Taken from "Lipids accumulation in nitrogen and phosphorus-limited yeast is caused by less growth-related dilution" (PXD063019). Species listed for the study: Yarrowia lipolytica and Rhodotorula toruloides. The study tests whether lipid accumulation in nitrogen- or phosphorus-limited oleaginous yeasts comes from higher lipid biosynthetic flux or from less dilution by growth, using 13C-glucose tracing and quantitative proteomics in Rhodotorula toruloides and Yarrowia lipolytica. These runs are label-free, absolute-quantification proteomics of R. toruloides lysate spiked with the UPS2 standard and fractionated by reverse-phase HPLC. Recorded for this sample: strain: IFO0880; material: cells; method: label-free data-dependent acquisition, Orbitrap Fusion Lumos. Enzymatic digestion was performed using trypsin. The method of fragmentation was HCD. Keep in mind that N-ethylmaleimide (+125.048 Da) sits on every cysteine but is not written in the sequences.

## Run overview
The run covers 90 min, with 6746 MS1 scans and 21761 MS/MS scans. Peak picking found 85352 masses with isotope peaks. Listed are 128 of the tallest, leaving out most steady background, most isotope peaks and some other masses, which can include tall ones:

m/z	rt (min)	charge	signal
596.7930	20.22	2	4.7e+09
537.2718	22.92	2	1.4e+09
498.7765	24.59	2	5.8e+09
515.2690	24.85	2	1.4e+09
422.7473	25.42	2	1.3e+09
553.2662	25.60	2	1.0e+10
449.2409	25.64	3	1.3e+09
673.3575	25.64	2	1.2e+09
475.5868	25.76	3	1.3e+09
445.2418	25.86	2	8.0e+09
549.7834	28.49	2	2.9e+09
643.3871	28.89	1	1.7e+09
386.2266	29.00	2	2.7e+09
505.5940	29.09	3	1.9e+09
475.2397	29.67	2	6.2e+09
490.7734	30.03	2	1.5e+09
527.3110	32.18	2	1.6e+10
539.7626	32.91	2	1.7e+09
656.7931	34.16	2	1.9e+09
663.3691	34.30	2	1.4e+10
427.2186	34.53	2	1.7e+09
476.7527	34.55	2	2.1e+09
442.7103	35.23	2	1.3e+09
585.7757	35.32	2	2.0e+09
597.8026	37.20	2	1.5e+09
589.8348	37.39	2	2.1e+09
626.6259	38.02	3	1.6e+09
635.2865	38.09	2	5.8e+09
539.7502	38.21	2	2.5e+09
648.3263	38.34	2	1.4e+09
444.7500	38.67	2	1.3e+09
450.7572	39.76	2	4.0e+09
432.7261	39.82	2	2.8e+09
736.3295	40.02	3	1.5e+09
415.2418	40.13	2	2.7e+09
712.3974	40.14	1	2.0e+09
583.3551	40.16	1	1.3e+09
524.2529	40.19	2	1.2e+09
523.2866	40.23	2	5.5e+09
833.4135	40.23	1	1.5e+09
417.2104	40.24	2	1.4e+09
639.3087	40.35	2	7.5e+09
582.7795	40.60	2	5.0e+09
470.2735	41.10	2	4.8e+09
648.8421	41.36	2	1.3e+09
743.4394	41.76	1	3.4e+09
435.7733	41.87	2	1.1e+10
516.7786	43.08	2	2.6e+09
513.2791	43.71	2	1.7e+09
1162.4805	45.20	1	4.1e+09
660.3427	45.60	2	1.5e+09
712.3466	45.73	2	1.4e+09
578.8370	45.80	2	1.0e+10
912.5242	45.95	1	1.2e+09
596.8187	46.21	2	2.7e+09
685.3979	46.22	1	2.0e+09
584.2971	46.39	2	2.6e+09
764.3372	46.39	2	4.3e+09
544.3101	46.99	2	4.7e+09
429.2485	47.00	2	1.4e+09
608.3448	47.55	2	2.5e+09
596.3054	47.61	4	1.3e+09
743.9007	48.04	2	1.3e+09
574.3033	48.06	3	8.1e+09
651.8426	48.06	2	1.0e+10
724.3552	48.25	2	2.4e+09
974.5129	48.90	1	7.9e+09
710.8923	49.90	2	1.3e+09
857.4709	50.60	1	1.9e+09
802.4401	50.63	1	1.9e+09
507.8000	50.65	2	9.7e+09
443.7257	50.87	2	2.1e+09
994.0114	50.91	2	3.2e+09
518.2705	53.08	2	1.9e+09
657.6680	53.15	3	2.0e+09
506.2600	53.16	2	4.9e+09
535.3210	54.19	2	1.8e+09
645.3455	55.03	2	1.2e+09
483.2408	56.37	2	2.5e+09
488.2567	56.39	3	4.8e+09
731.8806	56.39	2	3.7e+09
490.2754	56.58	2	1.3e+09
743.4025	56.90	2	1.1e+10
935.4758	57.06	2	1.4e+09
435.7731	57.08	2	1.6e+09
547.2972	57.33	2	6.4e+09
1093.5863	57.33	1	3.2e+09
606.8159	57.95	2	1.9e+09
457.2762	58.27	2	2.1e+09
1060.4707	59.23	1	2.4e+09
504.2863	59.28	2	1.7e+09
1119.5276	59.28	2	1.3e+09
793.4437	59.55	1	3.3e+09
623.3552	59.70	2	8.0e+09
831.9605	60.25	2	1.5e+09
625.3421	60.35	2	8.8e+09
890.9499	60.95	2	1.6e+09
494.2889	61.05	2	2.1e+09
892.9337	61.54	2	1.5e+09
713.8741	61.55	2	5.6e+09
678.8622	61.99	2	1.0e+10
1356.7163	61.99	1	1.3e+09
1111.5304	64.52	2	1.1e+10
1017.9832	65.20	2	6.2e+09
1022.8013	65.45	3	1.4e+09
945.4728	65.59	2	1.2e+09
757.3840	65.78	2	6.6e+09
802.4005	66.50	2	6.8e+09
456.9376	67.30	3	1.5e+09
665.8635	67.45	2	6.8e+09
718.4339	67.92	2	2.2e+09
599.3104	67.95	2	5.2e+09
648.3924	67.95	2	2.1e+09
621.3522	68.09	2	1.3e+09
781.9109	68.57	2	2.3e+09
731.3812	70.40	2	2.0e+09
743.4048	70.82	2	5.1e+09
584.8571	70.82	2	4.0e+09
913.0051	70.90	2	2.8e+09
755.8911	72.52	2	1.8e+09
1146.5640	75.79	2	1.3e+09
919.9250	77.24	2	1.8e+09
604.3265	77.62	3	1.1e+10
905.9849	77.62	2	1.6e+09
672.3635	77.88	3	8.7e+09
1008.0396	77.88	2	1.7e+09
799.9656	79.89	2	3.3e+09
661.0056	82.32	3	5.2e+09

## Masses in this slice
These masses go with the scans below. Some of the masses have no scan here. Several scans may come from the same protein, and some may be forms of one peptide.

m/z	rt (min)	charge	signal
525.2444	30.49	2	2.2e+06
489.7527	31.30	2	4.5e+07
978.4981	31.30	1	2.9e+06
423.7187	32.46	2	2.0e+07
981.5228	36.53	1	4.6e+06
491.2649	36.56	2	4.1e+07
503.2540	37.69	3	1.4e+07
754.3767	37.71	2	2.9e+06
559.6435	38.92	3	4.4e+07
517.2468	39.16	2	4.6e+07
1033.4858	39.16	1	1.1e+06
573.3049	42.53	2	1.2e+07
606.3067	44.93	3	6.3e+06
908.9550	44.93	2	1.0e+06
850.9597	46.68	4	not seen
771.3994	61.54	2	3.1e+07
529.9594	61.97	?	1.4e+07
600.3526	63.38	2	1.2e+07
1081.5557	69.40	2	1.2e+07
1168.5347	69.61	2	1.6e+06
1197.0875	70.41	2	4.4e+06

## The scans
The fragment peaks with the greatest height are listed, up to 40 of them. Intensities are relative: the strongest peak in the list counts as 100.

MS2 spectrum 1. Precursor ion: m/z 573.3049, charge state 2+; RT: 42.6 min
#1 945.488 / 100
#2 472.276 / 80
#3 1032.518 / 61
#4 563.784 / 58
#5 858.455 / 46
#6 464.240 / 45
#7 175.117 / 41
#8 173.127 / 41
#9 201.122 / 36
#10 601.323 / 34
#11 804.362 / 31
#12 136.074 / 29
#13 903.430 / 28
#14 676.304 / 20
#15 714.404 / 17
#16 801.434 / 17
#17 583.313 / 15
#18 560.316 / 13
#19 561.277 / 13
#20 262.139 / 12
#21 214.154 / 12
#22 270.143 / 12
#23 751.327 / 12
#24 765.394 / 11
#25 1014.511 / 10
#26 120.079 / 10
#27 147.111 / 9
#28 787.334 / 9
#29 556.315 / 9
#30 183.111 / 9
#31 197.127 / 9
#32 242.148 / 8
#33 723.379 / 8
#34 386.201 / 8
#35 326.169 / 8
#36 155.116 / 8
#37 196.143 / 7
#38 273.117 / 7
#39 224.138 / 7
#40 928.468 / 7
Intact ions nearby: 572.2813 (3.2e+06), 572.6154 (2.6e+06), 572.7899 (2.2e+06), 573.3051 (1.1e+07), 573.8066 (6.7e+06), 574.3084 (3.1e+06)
Candidate peptides:
#1 LSSGSLEPLDK - firm, 99%
Peak assignments:
#1 945.488 / 100 y9
#2 472.276 / 80 y4
#3 1032.518 / 61 y10
#4 563.784 / 58 ?
#5 858.455 / 46 y8
#6 464.240 / 45 y9-H2O++
#7 175.117 / 41 ?
#8 173.127 / 41 a2
#9 201.122 / 36 b2
#10 601.323 / 34 y5
#11 804.362 / 31 ?
#12 136.074 / 29 ?
#13 903.430 / 28 ?
#14 676.304 / 20 ?
#15 714.404 / 17 y6
#16 801.434 / 17 y7
#17 583.313 / 15 y5-H2O
#18 560.316 / 13 ?
#19 561.277 / 13 ?
#20 262.139 / 12 y2
#21 214.154 / 12 ?
#22 270.143 / 12 b3-H2O
#23 751.327 / 12 ?
#24 765.394 / 11 ?
#25 1014.511 / 10 y10-H2O
#26 120.079 / 10 ?
#27 147.111 / 9 y1
#28 787.334 / 9 ?
#29 556.315 / 9 ?
#30 183.111 / 9 b2-H2O
#31 197.127 / 9 ?
#32 242.148 / 8 ?
#33 723.379 / 8 ?
#34 386.201 / 8 ?
#35 326.169 / 8 int(PLD)
#36 155.116 / 8 ?
#37 196.143 / 7 ?
#38 273.117 / 7 ?
#39 224.138 / 7 ?
#40 928.468 / 7 y9-NH3
Apparently also in the isolation window: QLVQDEWAR/2 at m/z 572.79, with y1 at 175.117, b2 at 242.148, y4 at 561.277, y5 at 676.304, y6 at 804.362, y7 at 903.430

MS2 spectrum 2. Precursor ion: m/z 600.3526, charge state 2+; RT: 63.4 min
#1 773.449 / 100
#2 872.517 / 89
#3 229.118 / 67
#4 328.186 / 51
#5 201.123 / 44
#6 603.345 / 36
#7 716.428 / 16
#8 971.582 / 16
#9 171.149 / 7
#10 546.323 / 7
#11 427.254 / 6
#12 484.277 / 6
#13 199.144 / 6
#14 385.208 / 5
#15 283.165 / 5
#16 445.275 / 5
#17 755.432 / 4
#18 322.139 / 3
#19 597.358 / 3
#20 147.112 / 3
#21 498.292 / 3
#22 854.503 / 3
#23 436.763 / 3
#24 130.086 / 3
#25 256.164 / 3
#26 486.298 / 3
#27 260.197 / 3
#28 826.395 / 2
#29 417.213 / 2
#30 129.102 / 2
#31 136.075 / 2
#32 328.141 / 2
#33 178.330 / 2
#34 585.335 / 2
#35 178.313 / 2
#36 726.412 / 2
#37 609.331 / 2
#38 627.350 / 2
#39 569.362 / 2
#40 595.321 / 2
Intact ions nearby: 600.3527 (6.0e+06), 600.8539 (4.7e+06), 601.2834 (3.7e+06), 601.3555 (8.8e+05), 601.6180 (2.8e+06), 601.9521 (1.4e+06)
Candidate peptides:
#1 DLVVGLGTGQIK - firm, 99%
Peak assignments:
#1 773.449 / 100 y8
#2 872.517 / 89 y9
#3 229.118 / 67 b2
#4 328.186 / 51 b3
#5 201.123 / 44 a2
#6 603.345 / 36 y6
#7 716.428 / 16 y7
#8 971.582 / 16 y10
#9 171.149 / 7 int(VV-CO)
#10 546.323 / 7 y5
#11 427.254 / 6 b4
#12 484.277 / 6 b5
#13 199.144 / 6 int(VV)
#14 385.208 / 5 ?
#15 283.165 / 5 ?
#16 445.275 / 5 y4
#17 755.432 / 4 b8
#18 322.139 / 3 ?
#19 597.358 / 3 b6
#20 147.112 / 3 y1
#21 498.292 / 3 ?
#22 854.503 / 3 y9-H2O
#23 436.763 / 3 y9++
#24 130.086 / 3 y1-NH3
#25 256.164 / 3 int(VVG)
#26 486.298 / 3 y10++
#27 260.197 / 3 y2
#28 826.395 / 2 ?
#29 417.213 / 2 ?
#30 129.102 / 2 y1-H2O
#31 136.075 / 2 ?
#32 328.141 / 2 ?
#33 178.330 / 2 ?
#34 585.335 / 2 y6-H2O
#35 178.313 / 2 ?
#36 726.412 / 2 ?
#37 609.331 / 2 ?
#38 627.350 / 2 ?
#39 569.362 / 2 a6
#40 595.321 / 2 ?

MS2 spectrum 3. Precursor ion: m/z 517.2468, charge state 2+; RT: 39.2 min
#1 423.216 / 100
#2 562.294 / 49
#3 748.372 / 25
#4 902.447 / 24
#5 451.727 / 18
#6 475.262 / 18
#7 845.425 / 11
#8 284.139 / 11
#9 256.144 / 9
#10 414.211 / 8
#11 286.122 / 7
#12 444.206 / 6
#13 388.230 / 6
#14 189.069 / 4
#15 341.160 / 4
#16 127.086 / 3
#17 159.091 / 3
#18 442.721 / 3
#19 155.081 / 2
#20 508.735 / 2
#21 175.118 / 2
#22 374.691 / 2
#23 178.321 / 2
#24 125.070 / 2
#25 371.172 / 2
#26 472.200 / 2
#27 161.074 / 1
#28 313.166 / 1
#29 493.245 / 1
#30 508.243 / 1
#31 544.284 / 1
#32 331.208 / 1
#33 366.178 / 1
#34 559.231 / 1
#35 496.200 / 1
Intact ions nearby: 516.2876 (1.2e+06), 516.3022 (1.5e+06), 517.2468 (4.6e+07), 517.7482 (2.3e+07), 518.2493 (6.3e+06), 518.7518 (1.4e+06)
Candidate peptides:
#1 MGPWSSGGVR - firm, 99%
Peak assignments:
#1 423.216 / 100 y8++
#2 562.294 / 49 y6
#3 748.372 / 25 y7
#4 902.447 / 24 y9
#5 451.727 / 18 y9++
#6 475.262 / 18 y5
#7 845.425 / 11 y8
#8 284.139 / 11 int(PW)
#9 256.144 / 9 int(PW-CO)
#10 414.211 / 8 y8-H2O++
#11 286.122 / 7 b3
#12 444.206 / 6 a4
#13 388.230 / 6 y4
#14 189.069 / 4 b2
#15 341.160 / 4 int(GPW)
#16 127.086 / 3 int(GP-CO)
#17 159.091 / 3 imm. W
#18 442.721 / 3 y9-H2O++
#19 155.081 / 2 int(GP)
#20 508.735 / 2 parent-NH3++
#21 175.118 / 2 y1
#22 374.691 / 2 y7++
#23 178.321 / 2 ?
#24 125.070 / 2 ?
#25 371.172 / 2 int(PWS)
#26 472.200 / 2 b4
#27 161.074 / 1 a2
#28 313.166 / 1 ?
#29 493.245 / 1 ?
#30 508.243 / 1 parent-H2O++
#31 544.284 / 1 y6-H2O
#32 331.208 / 1 y3
#33 366.178 / 1 y7-NH3++
#34 559.231 / 1 b5
#35 496.200 / 1 ?

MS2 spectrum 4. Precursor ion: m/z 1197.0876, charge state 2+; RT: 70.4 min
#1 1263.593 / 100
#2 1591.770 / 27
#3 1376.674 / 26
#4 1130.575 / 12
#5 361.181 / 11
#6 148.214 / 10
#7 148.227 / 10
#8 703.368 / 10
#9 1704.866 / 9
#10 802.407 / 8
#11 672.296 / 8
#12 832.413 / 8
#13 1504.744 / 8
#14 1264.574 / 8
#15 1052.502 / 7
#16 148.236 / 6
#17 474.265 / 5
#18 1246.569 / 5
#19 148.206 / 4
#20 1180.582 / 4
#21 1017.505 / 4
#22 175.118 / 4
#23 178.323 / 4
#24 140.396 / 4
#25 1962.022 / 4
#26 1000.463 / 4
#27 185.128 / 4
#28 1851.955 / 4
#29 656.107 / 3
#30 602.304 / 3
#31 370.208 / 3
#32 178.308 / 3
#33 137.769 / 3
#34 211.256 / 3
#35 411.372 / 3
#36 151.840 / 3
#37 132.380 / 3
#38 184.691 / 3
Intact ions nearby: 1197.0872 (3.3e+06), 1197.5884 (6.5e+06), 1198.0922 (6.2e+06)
Candidate peptides:
#1 LANADGFISQLPNGYETQIGER - firm, 99%
Peak assignments:
#1 1263.593 / 100 y11
#2 1591.770 / 27 y14
#3 1376.674 / 26 y12
#4 1130.575 / 12 b11
#5 361.181 / 11 y3
#6 148.214 / 10 ?
#7 148.227 / 10 ?
#8 703.368 / 10 y6
#9 1704.866 / 9 y15
#10 802.407 / 8 b8
#11 672.296 / 8 b7-NH3
#12 832.413 / 8 y7
#13 1504.744 / 8 y13
#14 1264.574 / 8 ?
#15 1052.502 / 7 y9
#16 148.236 / 6 ?
#17 474.265 / 5 y4
#18 1246.569 / 5 y11-NH3
#19 148.206 / 4 ?
#20 1180.582 / 4 ?
#21 1017.505 / 4 b10
#22 175.118 / 4 y1
#23 178.323 / 4 ?
#24 140.396 / 4 ?
#25 1962.022 / 4 ?
#26 1000.463 / 4 b10-NH3
#27 185.128 / 4 b2
#28 1851.955 / 4 ?
#29 656.107 / 3 ?
#30 602.304 / 3 ?
#31 370.208 / 3 b4
#32 178.308 / 3 ?
#33 137.769 / 3 ?
#34 211.256 / 3 ?
#35 411.372 / 3 ?
#36 151.840 / 3 ?
#37 132.380 / 3 ?
#38 184.691 / 3 ?

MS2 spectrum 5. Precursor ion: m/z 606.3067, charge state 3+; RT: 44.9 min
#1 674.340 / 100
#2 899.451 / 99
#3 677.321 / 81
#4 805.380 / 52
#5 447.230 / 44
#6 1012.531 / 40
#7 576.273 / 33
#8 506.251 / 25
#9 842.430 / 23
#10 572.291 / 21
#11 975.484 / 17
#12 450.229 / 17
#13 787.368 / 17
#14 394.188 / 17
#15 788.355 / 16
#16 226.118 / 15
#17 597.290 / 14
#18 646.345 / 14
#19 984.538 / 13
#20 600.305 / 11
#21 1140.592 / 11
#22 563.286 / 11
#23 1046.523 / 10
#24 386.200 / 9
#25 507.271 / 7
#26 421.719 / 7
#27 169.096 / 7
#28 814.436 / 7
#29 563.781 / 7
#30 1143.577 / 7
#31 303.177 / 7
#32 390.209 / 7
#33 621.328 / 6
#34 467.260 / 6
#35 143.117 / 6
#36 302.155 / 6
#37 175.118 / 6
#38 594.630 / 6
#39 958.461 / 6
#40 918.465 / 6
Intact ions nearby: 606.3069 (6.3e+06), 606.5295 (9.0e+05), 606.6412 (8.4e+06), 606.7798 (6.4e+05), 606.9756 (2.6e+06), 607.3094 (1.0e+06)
Candidate peptides:
#1 RWYPAPAGLQTEGSGAR - firm, 99%
Peak assignments:
#1 674.340 / 100 b5
#2 899.451 / 99 b8
#3 677.321 / 81 y7
#4 805.380 / 52 y8
#5 447.230 / 44 y5
#6 1012.531 / 40 b9
#7 576.273 / 33 y6
#8 506.251 / 25 b3
#9 842.430 / 23 b7
#10 572.291 / 21 y12++
#11 975.484 / 17 y10
#12 450.229 / 17 b8++
#13 787.368 / 17 y8-H2O
#14 394.188 / 17 y8-H2O++
#15 788.355 / 16 y8-NH3
#16 226.118 / 15 int(PAG)
#17 597.290 / 14 ?
#18 646.345 / 14 a5
#19 984.538 / 13 a9
#20 600.305 / 11 parent-H2O+++
#21 1140.592 / 11 b10
#22 563.286 / 11 y12-H2O++
#23 1046.523 / 10 y11
#24 386.200 / 9 b6++
#25 507.271 / 7 ?
#26 421.719 / 7 b7++
#27 169.096 / 7 int(PA)
#28 814.436 / 7 a7
#29 563.781 / 7 y12-NH3++
#30 1143.577 / 7 y12
#31 303.177 / 7 y3
#32 390.209 / 7 y4
#33 621.328 / 6 b11++
#34 467.260 / 6 int(PAGLQ)
#35 143.117 / 6 ?
#36 302.155 / 6 b4++
#37 175.118 / 6 y1
#38 594.630 / 6 ?
#39 958.461 / 6 y10-NH3
#40 918.465 / 6 y9

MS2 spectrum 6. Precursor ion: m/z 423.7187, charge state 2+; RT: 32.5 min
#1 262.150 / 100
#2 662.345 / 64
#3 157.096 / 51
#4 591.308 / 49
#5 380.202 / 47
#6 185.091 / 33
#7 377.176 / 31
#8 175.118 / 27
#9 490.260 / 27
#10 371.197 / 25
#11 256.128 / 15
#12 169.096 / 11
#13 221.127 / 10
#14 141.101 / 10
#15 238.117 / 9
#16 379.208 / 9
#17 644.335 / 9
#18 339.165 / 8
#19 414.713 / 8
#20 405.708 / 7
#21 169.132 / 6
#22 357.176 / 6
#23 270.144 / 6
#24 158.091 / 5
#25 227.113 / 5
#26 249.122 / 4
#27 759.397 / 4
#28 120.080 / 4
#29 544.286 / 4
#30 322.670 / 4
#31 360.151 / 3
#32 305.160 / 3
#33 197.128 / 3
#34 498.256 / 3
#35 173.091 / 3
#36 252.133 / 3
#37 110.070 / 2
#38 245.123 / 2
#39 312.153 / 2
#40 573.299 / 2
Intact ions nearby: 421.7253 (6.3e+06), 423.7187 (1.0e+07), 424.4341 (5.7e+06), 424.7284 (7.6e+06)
Candidate peptides:
#1 SPATLDSR - tentative, 50%
#2 SPATDLSR - speculative, 25%
These differ by one swap of neighbours.
Peak assignments for the first candidate:
#1 262.150 / 100 y2
#2 662.345 / 64 y6
#3 157.096 / 51 a2
#4 591.308 / 49 y5
#5 380.202 / 47 y7++
#6 185.091 / 33 b2
#7 377.176 / 31 y3
#8 175.118 / 27 y1
#9 490.260 / 27 y4
#10 371.197 / 25 y7-H2O++
#11 256.128 / 15 b3
#12 169.096 / 11 int(PA)
#13 221.127 / 10 ?
#14 141.101 / 10 int(PA-CO)
#15 238.117 / 9 b3-H2O
#16 379.208 / 9 ?
#17 644.335 / 9 y6-H2O
#18 339.165 / 8 b4-H2O
#19 414.713 / 8 parent-H2O++
#20 405.708 / 7 ?
#21 169.132 / 6 ?
#22 357.176 / 6 b4
#23 270.144 / 6 int(PAT)
#24 158.091 / 5 y1-NH3
#25 227.113 / 5 ?
#26 249.122 / 4 ?
#27 759.397 / 4 y7
#28 120.080 / 4 ?
#29 544.286 / 4 ?
#30 322.670 / 4 y6-H2O++
#31 360.151 / 3 y3-NH3
#32 305.160 / 3 ?
#33 197.128 / 3 ?
#34 498.256 / 3 int(PATLD)
#35 173.091 / 3 int(AT)
#36 252.133 / 3 int(PAT-H2O)
#37 110.070 / 2 ?
#38 245.123 / 2 y2-NH3
#39 312.153 / 2 ?
#40 573.299 / 2 y5-H2O

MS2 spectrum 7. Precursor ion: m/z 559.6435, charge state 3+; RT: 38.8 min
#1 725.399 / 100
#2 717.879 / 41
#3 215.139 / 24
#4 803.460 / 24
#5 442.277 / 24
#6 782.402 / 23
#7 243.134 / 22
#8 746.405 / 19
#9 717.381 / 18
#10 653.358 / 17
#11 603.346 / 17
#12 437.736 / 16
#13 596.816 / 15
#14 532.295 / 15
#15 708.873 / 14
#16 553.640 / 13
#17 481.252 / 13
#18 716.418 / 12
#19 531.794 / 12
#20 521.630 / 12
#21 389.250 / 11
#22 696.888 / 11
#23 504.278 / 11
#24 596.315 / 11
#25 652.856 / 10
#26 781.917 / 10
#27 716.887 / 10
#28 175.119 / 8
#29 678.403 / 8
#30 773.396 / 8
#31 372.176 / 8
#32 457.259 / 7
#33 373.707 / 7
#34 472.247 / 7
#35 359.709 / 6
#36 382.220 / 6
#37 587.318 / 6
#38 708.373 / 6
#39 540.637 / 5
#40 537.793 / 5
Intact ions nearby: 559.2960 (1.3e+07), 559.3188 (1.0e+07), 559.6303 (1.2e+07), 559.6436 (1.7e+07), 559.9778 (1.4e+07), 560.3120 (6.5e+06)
Candidate peptides:
#1 GGIGARPHQSLVDTLR - firm, 99%
Peak assignments:
#1 725.399 / 100 y13++
#2 717.879 / 41 ?
#3 215.139 / 24 int(TL)
#4 803.460 / 24 y7
#5 442.277 / 24 ?
#6 782.402 / 23 ?
#7 243.134 / 22 ?
#8 746.405 / 19 b8
#9 717.381 / 18 ?
#10 653.358 / 17 ?
#11 603.346 / 17 y5
#12 437.736 / 16 b9++
#13 596.816 / 15 ?
#14 532.295 / 15 ?
#15 708.873 / 14 ?
#16 553.640 / 13 parent-H2O+++
#17 481.252 / 13 b10++
#18 716.418 / 12 ?
#19 531.794 / 12 ?
#20 521.630 / 12 y14+++
#21 389.250 / 11 y3
#22 696.888 / 11 y12++
#23 504.278 / 11 y4
#24 596.315 / 11 ?
#25 652.856 / 10 y11-NH3++
#26 781.917 / 10 ?
#27 716.887 / 10 y13-NH3++
#28 175.119 / 8 y1
#29 678.403 / 8 ?
#30 773.396 / 8 ?
#31 372.176 / 8 ?
#32 457.259 / 7 y8-H2O++
#33 373.707 / 7 b8++
#34 472.247 / 7 b10-H2O++
#35 359.709 / 6 ?
#36 382.220 / 6 int(GARP)
#37 587.318 / 6 ?
#38 708.373 / 6 ?
#39 540.637 / 5 y15+++
#40 537.793 / 5 b11++

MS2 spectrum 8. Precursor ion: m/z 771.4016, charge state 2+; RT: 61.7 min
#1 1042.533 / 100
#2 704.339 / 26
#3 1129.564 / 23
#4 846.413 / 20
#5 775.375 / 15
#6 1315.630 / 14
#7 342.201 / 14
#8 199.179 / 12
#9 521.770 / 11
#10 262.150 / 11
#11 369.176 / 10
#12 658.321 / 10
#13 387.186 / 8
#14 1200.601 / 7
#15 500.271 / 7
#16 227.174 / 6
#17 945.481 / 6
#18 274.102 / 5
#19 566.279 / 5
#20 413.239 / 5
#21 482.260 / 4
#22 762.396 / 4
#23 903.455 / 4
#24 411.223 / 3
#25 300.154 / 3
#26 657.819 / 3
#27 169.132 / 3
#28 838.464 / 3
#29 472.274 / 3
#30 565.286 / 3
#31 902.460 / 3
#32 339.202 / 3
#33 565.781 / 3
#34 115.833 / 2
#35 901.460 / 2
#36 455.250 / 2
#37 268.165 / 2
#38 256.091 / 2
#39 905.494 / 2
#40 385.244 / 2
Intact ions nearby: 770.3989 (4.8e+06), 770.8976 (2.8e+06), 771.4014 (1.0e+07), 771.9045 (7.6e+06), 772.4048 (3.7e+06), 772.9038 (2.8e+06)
Candidate peptides:
#1 LLDASPVAAPMVDSR - firm, 99%
Peak assignments:
#1 1042.533 / 100 y10
#2 704.339 / 26 y6
#3 1129.564 / 23 y11
#4 846.413 / 20 y8
#5 775.375 / 15 y7
#6 1315.630 / 14 y13
#7 342.201 / 14 b3
#8 199.179 / 12 a2
#9 521.770 / 11 y10++
#10 262.150 / 11 y2
#11 369.176 / 10 ?
#12 658.321 / 10 y13++
#13 387.186 / 8 int(LDAS)
#14 1200.601 / 7 y12
#15 500.271 / 7 b5
#16 227.174 / 6 b2
#17 945.481 / 6 y9
#18 274.102 / 5 int(DAS)
#19 566.279 / 5 ?
#20 413.239 / 5 b4
#21 482.260 / 4 b5-H2O
#22 762.396 / 4 parent-H2O++
#23 903.455 / 4 ?
#24 411.223 / 3 ?
#25 300.154 / 3 int(LDA)
#26 657.819 / 3 ?
#27 169.132 / 3 ?
#28 838.464 / 3 b9
#29 472.274 / 3 a5
#30 565.286 / 3 y11++
#31 902.460 / 3 ?
#32 339.202 / 3 int(PVAA)
#33 565.781 / 3 ?
#34 115.833 / 2 ?
#35 901.460 / 2 ?
#36 455.250 / 2 ?
#37 268.165 / 2 int(PVA)
#38 256.091 / 2 int(DAS-H2O)
#39 905.494 / 2 ?
#40 385.244 / 2 a4

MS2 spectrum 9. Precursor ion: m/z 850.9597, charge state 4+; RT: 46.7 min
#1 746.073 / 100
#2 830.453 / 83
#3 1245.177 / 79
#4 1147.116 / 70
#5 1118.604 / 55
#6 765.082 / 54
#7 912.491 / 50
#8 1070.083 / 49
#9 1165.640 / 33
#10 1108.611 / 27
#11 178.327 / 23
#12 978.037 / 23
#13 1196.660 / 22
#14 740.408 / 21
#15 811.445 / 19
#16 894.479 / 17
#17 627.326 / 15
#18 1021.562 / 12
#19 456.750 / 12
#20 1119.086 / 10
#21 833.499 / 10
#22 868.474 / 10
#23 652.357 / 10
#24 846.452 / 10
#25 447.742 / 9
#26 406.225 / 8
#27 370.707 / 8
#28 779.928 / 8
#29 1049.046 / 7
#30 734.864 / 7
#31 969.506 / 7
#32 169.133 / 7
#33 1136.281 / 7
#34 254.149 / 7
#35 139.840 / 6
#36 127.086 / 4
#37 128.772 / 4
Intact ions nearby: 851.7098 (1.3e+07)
Candidate peptides:
#1 RSPAGSALATPVGPPSPGLEQAAAPSRPARPPPSR - good, 90%
Peak assignments:
#1 746.073 / 100 y22+++
#2 830.453 / 83 y25+++
#3 1245.177 / 79 y25++
#4 1147.116 / 70 y23++
#5 1118.604 / 55 y22++
#6 765.082 / 54 y23+++
#7 912.491 / 50 b10
#8 1070.083 / 49 y21++
#9 1165.640 / 33 b13
#10 1108.611 / 27 b12
#11 178.327 / 23 ?
#12 978.037 / 23 y19++
#13 1196.660 / 22 y24++
#14 740.408 / 21 b8
#15 811.445 / 19 b9
#16 894.479 / 17 b10-H2O
#17 627.326 / 15 b7
#18 1021.562 / 12 y20++
#19 456.750 / 12 b10++
#20 1119.086 / 10 ?
#21 833.499 / 10 ?
#22 868.474 / 10 ?
#23 652.357 / 10 y19+++
#24 846.452 / 10 parent-H2O++++
#25 447.742 / 9 b10-H2O++
#26 406.225 / 8 b9++
#27 370.707 / 8 b8++
#28 779.928 / 8 y15++
#29 1049.046 / 7 ?
#30 734.864 / 7 ?
#31 969.506 / 7 y19-NH3++
#32 169.133 / 7 ?
#33 1136.281 / 7 ?
#34 254.149 / 7 int(PVG)
#35 139.840 / 6 ?
#36 127.086 / 4 ?
#37 128.772 / 4 ?

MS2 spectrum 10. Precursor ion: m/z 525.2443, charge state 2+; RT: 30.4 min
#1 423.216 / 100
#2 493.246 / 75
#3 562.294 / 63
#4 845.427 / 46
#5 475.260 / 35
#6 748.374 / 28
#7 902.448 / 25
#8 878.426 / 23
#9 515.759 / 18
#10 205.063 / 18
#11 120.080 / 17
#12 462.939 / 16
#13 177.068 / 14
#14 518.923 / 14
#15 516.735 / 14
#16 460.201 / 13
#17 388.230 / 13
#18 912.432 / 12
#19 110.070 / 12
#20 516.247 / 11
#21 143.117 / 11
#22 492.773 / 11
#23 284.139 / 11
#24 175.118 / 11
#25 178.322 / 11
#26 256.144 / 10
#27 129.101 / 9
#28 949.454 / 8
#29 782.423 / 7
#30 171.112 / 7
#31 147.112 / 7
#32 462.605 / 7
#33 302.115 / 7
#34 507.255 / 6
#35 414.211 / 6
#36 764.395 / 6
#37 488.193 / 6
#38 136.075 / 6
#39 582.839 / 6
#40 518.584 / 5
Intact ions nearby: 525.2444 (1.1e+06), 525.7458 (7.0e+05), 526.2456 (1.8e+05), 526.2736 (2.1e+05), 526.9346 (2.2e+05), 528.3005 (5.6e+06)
Against scan 3, the neutral mass is about 15.99 Da heavier. Shared peaks include scan 3's y1, y4, y5, y6, y7, y8, y8++ and y9. Moved by the same mass: scan 3's b2 to 205.063, b3 to 302.115, b4 to 488.193.
Candidate peptides:
#1 M(+15.99)GPWSSGGVR - firm, 99%
Peak assignments:
#1 423.216 / 100 y8++
#2 493.246 / 75 parent-CH4SO++
#3 562.294 / 63 y6
#4 845.427 / 46 y8
#5 475.260 / 35 y5
#6 748.374 / 28 y7
#7 902.448 / 25 y9
#8 878.426 / 23 ?
#9 515.759 / 18 ?
#10 205.063 / 18 b2
#11 120.080 / 17 ?
#12 462.939 / 16 ?
#13 177.068 / 14 a2
#14 518.923 / 14 ?
#15 516.735 / 14 parent-NH3++
#16 460.201 / 13 a4
#17 388.230 / 13 y4
#18 912.432 / 12 ?
#19 110.070 / 12 ?
#20 516.247 / 11 ?
#21 143.117 / 11 ?
#22 492.773 / 11 ?
#23 284.139 / 11 int(PW)
#24 175.118 / 11 y1
#25 178.322 / 11 ?
#26 256.144 / 10 int(PW-CO)
#27 129.101 / 9 ?
#28 949.454 / 8 ?
#29 782.423 / 7 ?
#30 171.112 / 7 ?
#31 147.112 / 7 ?
#32 462.605 / 7 ?
#33 302.115 / 7 b3
#34 507.255 / 6 ?
#35 414.211 / 6 y8-H2O++
#36 764.395 / 6 ?
#37 488.193 / 6 b4
#38 136.075 / 6 ?
#39 582.839 / 6 ?
#40 518.584 / 5 ?

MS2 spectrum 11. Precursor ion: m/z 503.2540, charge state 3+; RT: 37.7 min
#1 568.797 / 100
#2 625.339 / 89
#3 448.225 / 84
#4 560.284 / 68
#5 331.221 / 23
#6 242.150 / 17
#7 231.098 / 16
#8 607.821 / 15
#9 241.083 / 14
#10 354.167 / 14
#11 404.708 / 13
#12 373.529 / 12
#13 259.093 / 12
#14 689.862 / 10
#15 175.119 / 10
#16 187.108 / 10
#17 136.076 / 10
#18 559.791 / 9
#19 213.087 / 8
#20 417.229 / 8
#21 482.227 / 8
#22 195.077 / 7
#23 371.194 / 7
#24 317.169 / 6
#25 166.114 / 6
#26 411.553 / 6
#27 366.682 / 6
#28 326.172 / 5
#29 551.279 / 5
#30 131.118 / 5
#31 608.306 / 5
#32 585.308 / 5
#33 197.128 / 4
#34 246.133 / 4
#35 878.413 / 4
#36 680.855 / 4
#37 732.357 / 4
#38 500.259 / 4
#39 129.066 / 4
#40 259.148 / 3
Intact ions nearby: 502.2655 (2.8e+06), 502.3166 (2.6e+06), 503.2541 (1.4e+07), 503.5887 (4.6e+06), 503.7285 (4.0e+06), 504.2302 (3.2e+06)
Candidate peptides:
#1 EELQLSYQADRR - firm, 99%
Peak assignments:
#1 568.797 / 100 y9++
#2 625.339 / 89 y10++
#3 448.225 / 84 y7++
#4 560.284 / 68 y9-NH3++
#5 331.221 / 23 y2
#6 242.150 / 17 int(LQ)
#7 231.098 / 16 a2
#8 607.821 / 15 ?
#9 241.083 / 14 b2-H2O
#10 354.167 / 14 b3-H2O
#11 404.708 / 13 y6++
#12 373.529 / 12 ?
#13 259.093 / 12 b2
#14 689.862 / 10 y11++
#15 175.119 / 10 y1
#16 187.108 / 10 ?
#17 136.076 / 10 imm. Y
#18 559.791 / 9 y9-H2O++
#19 213.087 / 8 ?
#20 417.229 / 8 y10+++
#21 482.227 / 8 b4-H2O
#22 195.077 / 7 ?
#23 371.194 / 7 int(ELQ)
#24 317.169 / 6 ?
#25 166.114 / 6 y2++
#26 411.553 / 6 ?
#27 366.682 / 6 ?
#28 326.172 / 5 ?
#29 551.279 / 5 ?
#30 131.118 / 5 ?
#31 608.306 / 5 ?
#32 585.308 / 5 ?
#33 197.128 / 4 ?
#34 246.133 / 4 ?
#35 878.413 / 4 y7-NH3
#36 680.855 / 4 y11-H2O++
#37 732.357 / 4 ?
#38 500.259 / 4 y4-NH3
#39 129.066 / 4 ?
#40 259.148 / 3 y4++

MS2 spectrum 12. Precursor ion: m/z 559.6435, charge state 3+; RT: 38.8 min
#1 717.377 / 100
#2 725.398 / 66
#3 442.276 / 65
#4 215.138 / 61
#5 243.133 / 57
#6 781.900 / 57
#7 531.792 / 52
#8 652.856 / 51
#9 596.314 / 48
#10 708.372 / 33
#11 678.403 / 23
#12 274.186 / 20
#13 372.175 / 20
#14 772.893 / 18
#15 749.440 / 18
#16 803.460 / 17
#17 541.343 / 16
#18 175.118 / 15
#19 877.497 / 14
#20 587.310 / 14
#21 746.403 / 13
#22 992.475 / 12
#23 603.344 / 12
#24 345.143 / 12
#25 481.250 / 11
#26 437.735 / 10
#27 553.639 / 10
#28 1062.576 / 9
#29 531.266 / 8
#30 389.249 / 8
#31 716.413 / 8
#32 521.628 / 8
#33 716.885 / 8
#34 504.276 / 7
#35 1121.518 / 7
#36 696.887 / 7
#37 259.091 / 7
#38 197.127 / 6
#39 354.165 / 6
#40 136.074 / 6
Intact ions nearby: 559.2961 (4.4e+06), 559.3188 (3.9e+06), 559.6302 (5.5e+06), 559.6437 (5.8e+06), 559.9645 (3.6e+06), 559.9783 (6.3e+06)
The same precursor as scan 7 and at about the same time. Recurring here: scan 7's y1, y3, y4, y5, y7, y12++, y13++ and y14+++.
Candidate peptides:
#1 GGIGARPHQSLVDTLR - firm, 99%
Peak assignments:
#1 717.377 / 100 ?
#2 725.398 / 66 y13++
#3 442.276 / 65 ?
#4 215.138 / 61 ?
#5 243.133 / 57 ?
#6 781.900 / 57 ?
#7 531.792 / 52 ?
#8 652.856 / 51 y11-NH3++
#9 596.314 / 48 ?
#10 708.372 / 33 ?
#11 678.403 / 23 ?
#12 274.186 / 20 ?
#13 372.175 / 20 ?
#14 772.893 / 18 ?
#15 749.440 / 18 ?
#16 803.460 / 17 y7
#17 541.343 / 16 ?
#18 175.118 / 15 y1
#19 877.497 / 14 ?
#20 587.310 / 14 ?
#21 746.403 / 13 b8
#22 992.475 / 12 ?
#23 603.344 / 12 y5
#24 345.143 / 12 ?
#25 481.250 / 11 b10++
#26 437.735 / 10 b9++
#27 553.639 / 10 parent-H2O+++
#28 1062.576 / 9 ?
#29 531.266 / 8 ?
#30 389.249 / 8 y3
#31 716.413 / 8 ?
#32 521.628 / 8 y14+++
#33 716.885 / 8 y13-NH3++
#34 504.276 / 7 y4
#35 1121.518 / 7 ?
#36 696.887 / 7 y12++
#37 259.091 / 7 ?
#38 197.127 / 6 ?
#39 354.165 / 6 ?
#40 136.074 / 6 ?

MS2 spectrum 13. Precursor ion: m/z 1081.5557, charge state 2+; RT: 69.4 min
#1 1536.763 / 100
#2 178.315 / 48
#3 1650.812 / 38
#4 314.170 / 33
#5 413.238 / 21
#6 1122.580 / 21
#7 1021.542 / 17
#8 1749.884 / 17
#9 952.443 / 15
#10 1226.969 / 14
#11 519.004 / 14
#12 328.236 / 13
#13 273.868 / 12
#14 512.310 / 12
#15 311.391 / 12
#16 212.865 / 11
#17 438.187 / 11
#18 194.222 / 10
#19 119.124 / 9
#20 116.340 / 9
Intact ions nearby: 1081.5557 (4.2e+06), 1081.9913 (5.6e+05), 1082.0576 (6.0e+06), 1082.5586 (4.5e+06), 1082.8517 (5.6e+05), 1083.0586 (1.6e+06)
Candidate peptides:
#1 EALVVNPESTTGNILASQYR - good, 90%
Peak assignments:
#1 1536.763 / 100 y14
#2 178.315 / 48 ?
#3 1650.812 / 38 y15
#4 314.170 / 33 b3
#5 413.238 / 21 b4
#6 1122.580 / 21 y10
#7 1021.542 / 17 y9
#8 1749.884 / 17 y16
#9 952.443 / 15 ?
#10 1226.969 / 14 ?
#11 519.004 / 14 ?
#12 328.236 / 13 ?
#13 273.868 / 12 ?
#14 512.310 / 12 b5
#15 311.391 / 12 ?
#16 212.865 / 11 ?
#17 438.187 / 11 ?
#18 194.222 / 10 ?
#19 119.124 / 9 ?
#20 116.340 / 9 ?

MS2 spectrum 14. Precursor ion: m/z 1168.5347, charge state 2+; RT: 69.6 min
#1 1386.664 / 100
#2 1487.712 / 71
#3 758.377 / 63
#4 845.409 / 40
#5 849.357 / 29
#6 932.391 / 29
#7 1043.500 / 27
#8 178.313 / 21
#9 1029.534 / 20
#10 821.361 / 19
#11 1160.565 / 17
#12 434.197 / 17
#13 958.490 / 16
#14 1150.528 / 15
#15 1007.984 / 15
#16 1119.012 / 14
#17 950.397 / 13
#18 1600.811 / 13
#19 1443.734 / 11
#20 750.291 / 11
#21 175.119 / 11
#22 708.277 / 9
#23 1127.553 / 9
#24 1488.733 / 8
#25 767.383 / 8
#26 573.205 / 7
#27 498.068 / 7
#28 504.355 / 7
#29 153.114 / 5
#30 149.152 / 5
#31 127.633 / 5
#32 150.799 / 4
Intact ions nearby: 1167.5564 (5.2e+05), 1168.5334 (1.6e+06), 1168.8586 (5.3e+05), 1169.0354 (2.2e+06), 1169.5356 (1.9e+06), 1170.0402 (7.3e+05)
Candidate peptides: unknown

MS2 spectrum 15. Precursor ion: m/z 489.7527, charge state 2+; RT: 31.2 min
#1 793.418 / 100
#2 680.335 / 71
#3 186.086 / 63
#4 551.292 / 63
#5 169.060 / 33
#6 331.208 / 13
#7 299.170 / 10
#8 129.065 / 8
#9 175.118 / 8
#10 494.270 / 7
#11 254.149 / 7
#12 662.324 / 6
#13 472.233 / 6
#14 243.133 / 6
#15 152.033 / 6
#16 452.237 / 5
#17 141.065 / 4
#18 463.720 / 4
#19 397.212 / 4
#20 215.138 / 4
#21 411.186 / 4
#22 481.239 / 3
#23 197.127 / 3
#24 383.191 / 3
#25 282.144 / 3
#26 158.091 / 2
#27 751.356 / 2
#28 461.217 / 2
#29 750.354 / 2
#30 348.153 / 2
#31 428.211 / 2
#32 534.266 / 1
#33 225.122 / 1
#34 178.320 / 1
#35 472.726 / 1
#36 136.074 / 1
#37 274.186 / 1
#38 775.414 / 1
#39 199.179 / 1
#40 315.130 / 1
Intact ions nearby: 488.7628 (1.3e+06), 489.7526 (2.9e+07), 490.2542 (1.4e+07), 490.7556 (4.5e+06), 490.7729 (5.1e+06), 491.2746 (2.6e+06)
Candidate peptides:
#1 GQLEGYGVR - firm, 99%
Peak assignments:
#1 793.418 / 100 y7
#2 680.335 / 71 y6
#3 186.086 / 63 b2
#4 551.292 / 63 y5
#5 169.060 / 33 b2-NH3
#6 331.208 / 13 y3
#7 299.170 / 10 b3
#8 129.065 / 8 ?
#9 175.118 / 8 y1
#10 494.270 / 7 y4
#11 254.149 / 7 ?
#12 662.324 / 6 y6-H2O
#13 472.233 / 6 ?
#14 243.133 / 6 int(LE)
#15 152.033 / 6 ?
#16 452.237 / 5 y8-H2O++
#17 141.065 / 4 ?
#18 463.720 / 4 ?
#19 397.212 / 4 y7++
#20 215.138 / 4 int(LE-CO)
#21 411.186 / 4 b4-NH3
#22 481.239 / 3 parent-NH3++
#23 197.127 / 3 ?
#24 383.191 / 3 ?
#25 282.144 / 3 b3-NH3
#26 158.091 / 2 a2
#27 751.356 / 2 ?
#28 461.217 / 2 ?
#29 750.354 / 2 ?
#30 348.153 / 2 ?
#31 428.211 / 2 b4
#32 534.266 / 1 y5-NH3
#33 225.122 / 1 int(LE-H2O)
#34 178.320 / 1 ?
#35 472.726 / 1 ?
#36 136.074 / 1 imm. Y
#37 274.186 / 1 y2
#38 775.414 / 1 y7-H2O
#39 199.179 / 1 ?
#40 315.130 / 1 ?

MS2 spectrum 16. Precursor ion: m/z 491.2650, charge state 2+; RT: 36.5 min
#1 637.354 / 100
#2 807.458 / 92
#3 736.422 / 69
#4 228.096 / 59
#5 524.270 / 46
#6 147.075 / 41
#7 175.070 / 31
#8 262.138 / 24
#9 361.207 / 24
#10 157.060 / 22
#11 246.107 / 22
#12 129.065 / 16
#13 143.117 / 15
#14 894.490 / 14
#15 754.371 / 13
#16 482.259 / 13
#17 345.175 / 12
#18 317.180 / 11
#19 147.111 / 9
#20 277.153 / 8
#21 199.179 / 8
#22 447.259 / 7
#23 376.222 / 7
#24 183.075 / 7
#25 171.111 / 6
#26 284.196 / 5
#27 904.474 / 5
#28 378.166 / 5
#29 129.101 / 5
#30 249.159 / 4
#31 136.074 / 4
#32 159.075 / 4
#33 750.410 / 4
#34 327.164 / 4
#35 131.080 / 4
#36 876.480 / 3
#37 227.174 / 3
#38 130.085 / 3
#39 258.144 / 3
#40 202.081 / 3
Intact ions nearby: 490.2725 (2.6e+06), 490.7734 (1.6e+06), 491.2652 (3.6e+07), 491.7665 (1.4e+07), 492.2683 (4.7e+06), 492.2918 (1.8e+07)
Candidate peptides:
#1 SSAVLYVDK - firm, 99%
Peak assignments:
#1 637.354 / 100 y5
#2 807.458 / 92 y7
#3 736.422 / 69 y6
#4 228.096 / 59 b3-H2O
#5 524.270 / 46 y4
#6 147.075 / 41 a2
#7 175.070 / 31 b2
#8 262.138 / 24 y2
#9 361.207 / 24 y3
#10 157.060 / 22 b2-H2O
#11 246.107 / 22 b3
#12 129.065 / 16 ?
#13 143.117 / 15 int(AV-CO)
#14 894.490 / 14 y8
#15 754.371 / 13 ?
#16 482.259 / 13 parent-H2O++
#17 345.175 / 12 b4
#18 317.180 / 11 a4
#19 147.111 / 9 y1
#20 277.153 / 8 int(LY)
#21 199.179 / 8 ?
#22 447.259 / 7 int(AVLY)
#23 376.222 / 7 int(VLY)
#24 183.075 / 7 ?
#25 171.111 / 6 int(AV)
#26 284.196 / 5 int(AVL)
#27 904.474 / 5 ?
#28 378.166 / 5 int(YVD)
#29 129.101 / 5 y1-H2O
#30 249.159 / 4 int(LY-CO)
#31 136.074 / 4 imm. Y
#32 159.075 / 4 int(SA)
#33 750.410 / 4 ?
#34 327.164 / 4 b4-H2O
#35 131.080 / 4 int(SA-CO)
#36 876.480 / 3 y8-H2O
#37 227.174 / 3 ?
#38 130.085 / 3 y1-NH3
#39 258.144 / 3 int(SAV)
#40 202.081 / 3 ?

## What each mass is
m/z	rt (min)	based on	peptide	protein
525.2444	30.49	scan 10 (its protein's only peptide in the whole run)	M(+15.99)GPWSSGGVR	Probable cytosolic iron-sulfur protein assembly protein 1 (A0A0K3C8P4) (rests on one peptide)
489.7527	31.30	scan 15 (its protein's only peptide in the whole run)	GQLEGYGVR	RHTO0S10e06392g1_1 (A0A061B727) (rests on one peptide)
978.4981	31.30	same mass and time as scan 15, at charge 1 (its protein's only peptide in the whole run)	GQLEGYGVR	RHTO0S10e06392g1_1 (A0A061B727) (rests on one peptide)
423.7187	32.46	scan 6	SPATLDSR (uncertain)	-
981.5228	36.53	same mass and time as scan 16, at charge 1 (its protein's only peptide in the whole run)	SSAVLYVDK	Pyridoxal phosphate-dependent transferase (A0A0K3CPL2) (rests on one peptide)
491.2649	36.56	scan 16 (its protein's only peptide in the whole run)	SSAVLYVDK	Pyridoxal phosphate-dependent transferase (A0A0K3CPL2) (rests on one peptide)
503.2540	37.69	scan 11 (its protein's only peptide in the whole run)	EELQLSYQADRR	Exocyst complex component SEC15 (A0A511KPC1) (rests on one peptide)
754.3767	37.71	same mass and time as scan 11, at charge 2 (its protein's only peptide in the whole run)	EELQLSYQADRR	Exocyst complex component SEC15 (A0A511KPC1) (rests on one peptide)
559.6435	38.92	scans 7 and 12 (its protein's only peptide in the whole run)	GGIGARPHQSLVDTLR	Tuftelin-interacting protein 11 (A0A511K8Z3) (rests on one peptide)
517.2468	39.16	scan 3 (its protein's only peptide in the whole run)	MGPWSSGGVR	Probable cytosolic iron-sulfur protein assembly protein 1 (A0A0K3C8P4) (rests on one peptide)
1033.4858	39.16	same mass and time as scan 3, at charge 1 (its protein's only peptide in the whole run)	MGPWSSGGVR	Probable cytosolic iron-sulfur protein assembly protein 1 (A0A0K3C8P4) (rests on one peptide)
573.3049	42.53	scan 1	LSSGSLEPLDK	Mediator complex subunit 16 C-terminal domain-containing protein (A0A0K3CHA9)
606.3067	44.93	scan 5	RWYPAPAGLQTEGSGAR	Mediator complex subunit 16 C-terminal domain-containing protein (A0A0K3CHA9)
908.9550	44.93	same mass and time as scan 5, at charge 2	RWYPAPAGLQTEGSGAR	Mediator complex subunit 16 C-terminal domain-containing protein (A0A0K3CHA9)
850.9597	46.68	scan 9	RSPAGSALATPVGPPSPGLEQAAAPSRPARPPPSR	Uncharacterized protein (A0A0K3CDK7)
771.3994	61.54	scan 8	LLDASPVAAPMVDSR	Uncharacterized protein (A0A0K3CDK7)
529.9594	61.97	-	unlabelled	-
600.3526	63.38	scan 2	DLVVGLGTGQIK	phosphopyruvate hydratase (A0A2T0AIZ8)
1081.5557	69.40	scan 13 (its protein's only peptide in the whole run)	EALVVNPESTTGNILASQYR	RHTO0S06e10110g1_1 (A0A061AWU6) (rests on one peptide)
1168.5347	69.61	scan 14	unlabelled	-
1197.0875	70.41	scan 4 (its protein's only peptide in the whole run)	LANADGFISQLPNGYETQIGER	BY PROTMAP: gi|472584894|gb|EMS22469.1| ATP-binding cassette, subfamily B (MDR/TAP), member 1 [Rhodosporidium toruloides NP11] gi|647400971|emb|CDR46869.1| RHTO0S13e02740g1_1 [Rhodosporidium torulo... (A0A0K3CVY7) (rests on one peptide)

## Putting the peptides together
- Scans 1 and 5: 2 peptides of Mediator complex subunit 16 C-terminal domain-containing protein (FGENESH: predicted gene_7.519, A0A0K3CHA9). These scans cover residues 220-236 and 774-784 of its 1202 residues.
- Scans 8 and 9: 2 peptides of Uncharacterized protein (FGENESH: predicted gene_5.404, A0A0K3CDK7). These scans cover residues 225-239 and 615-649 of its 1115 residues.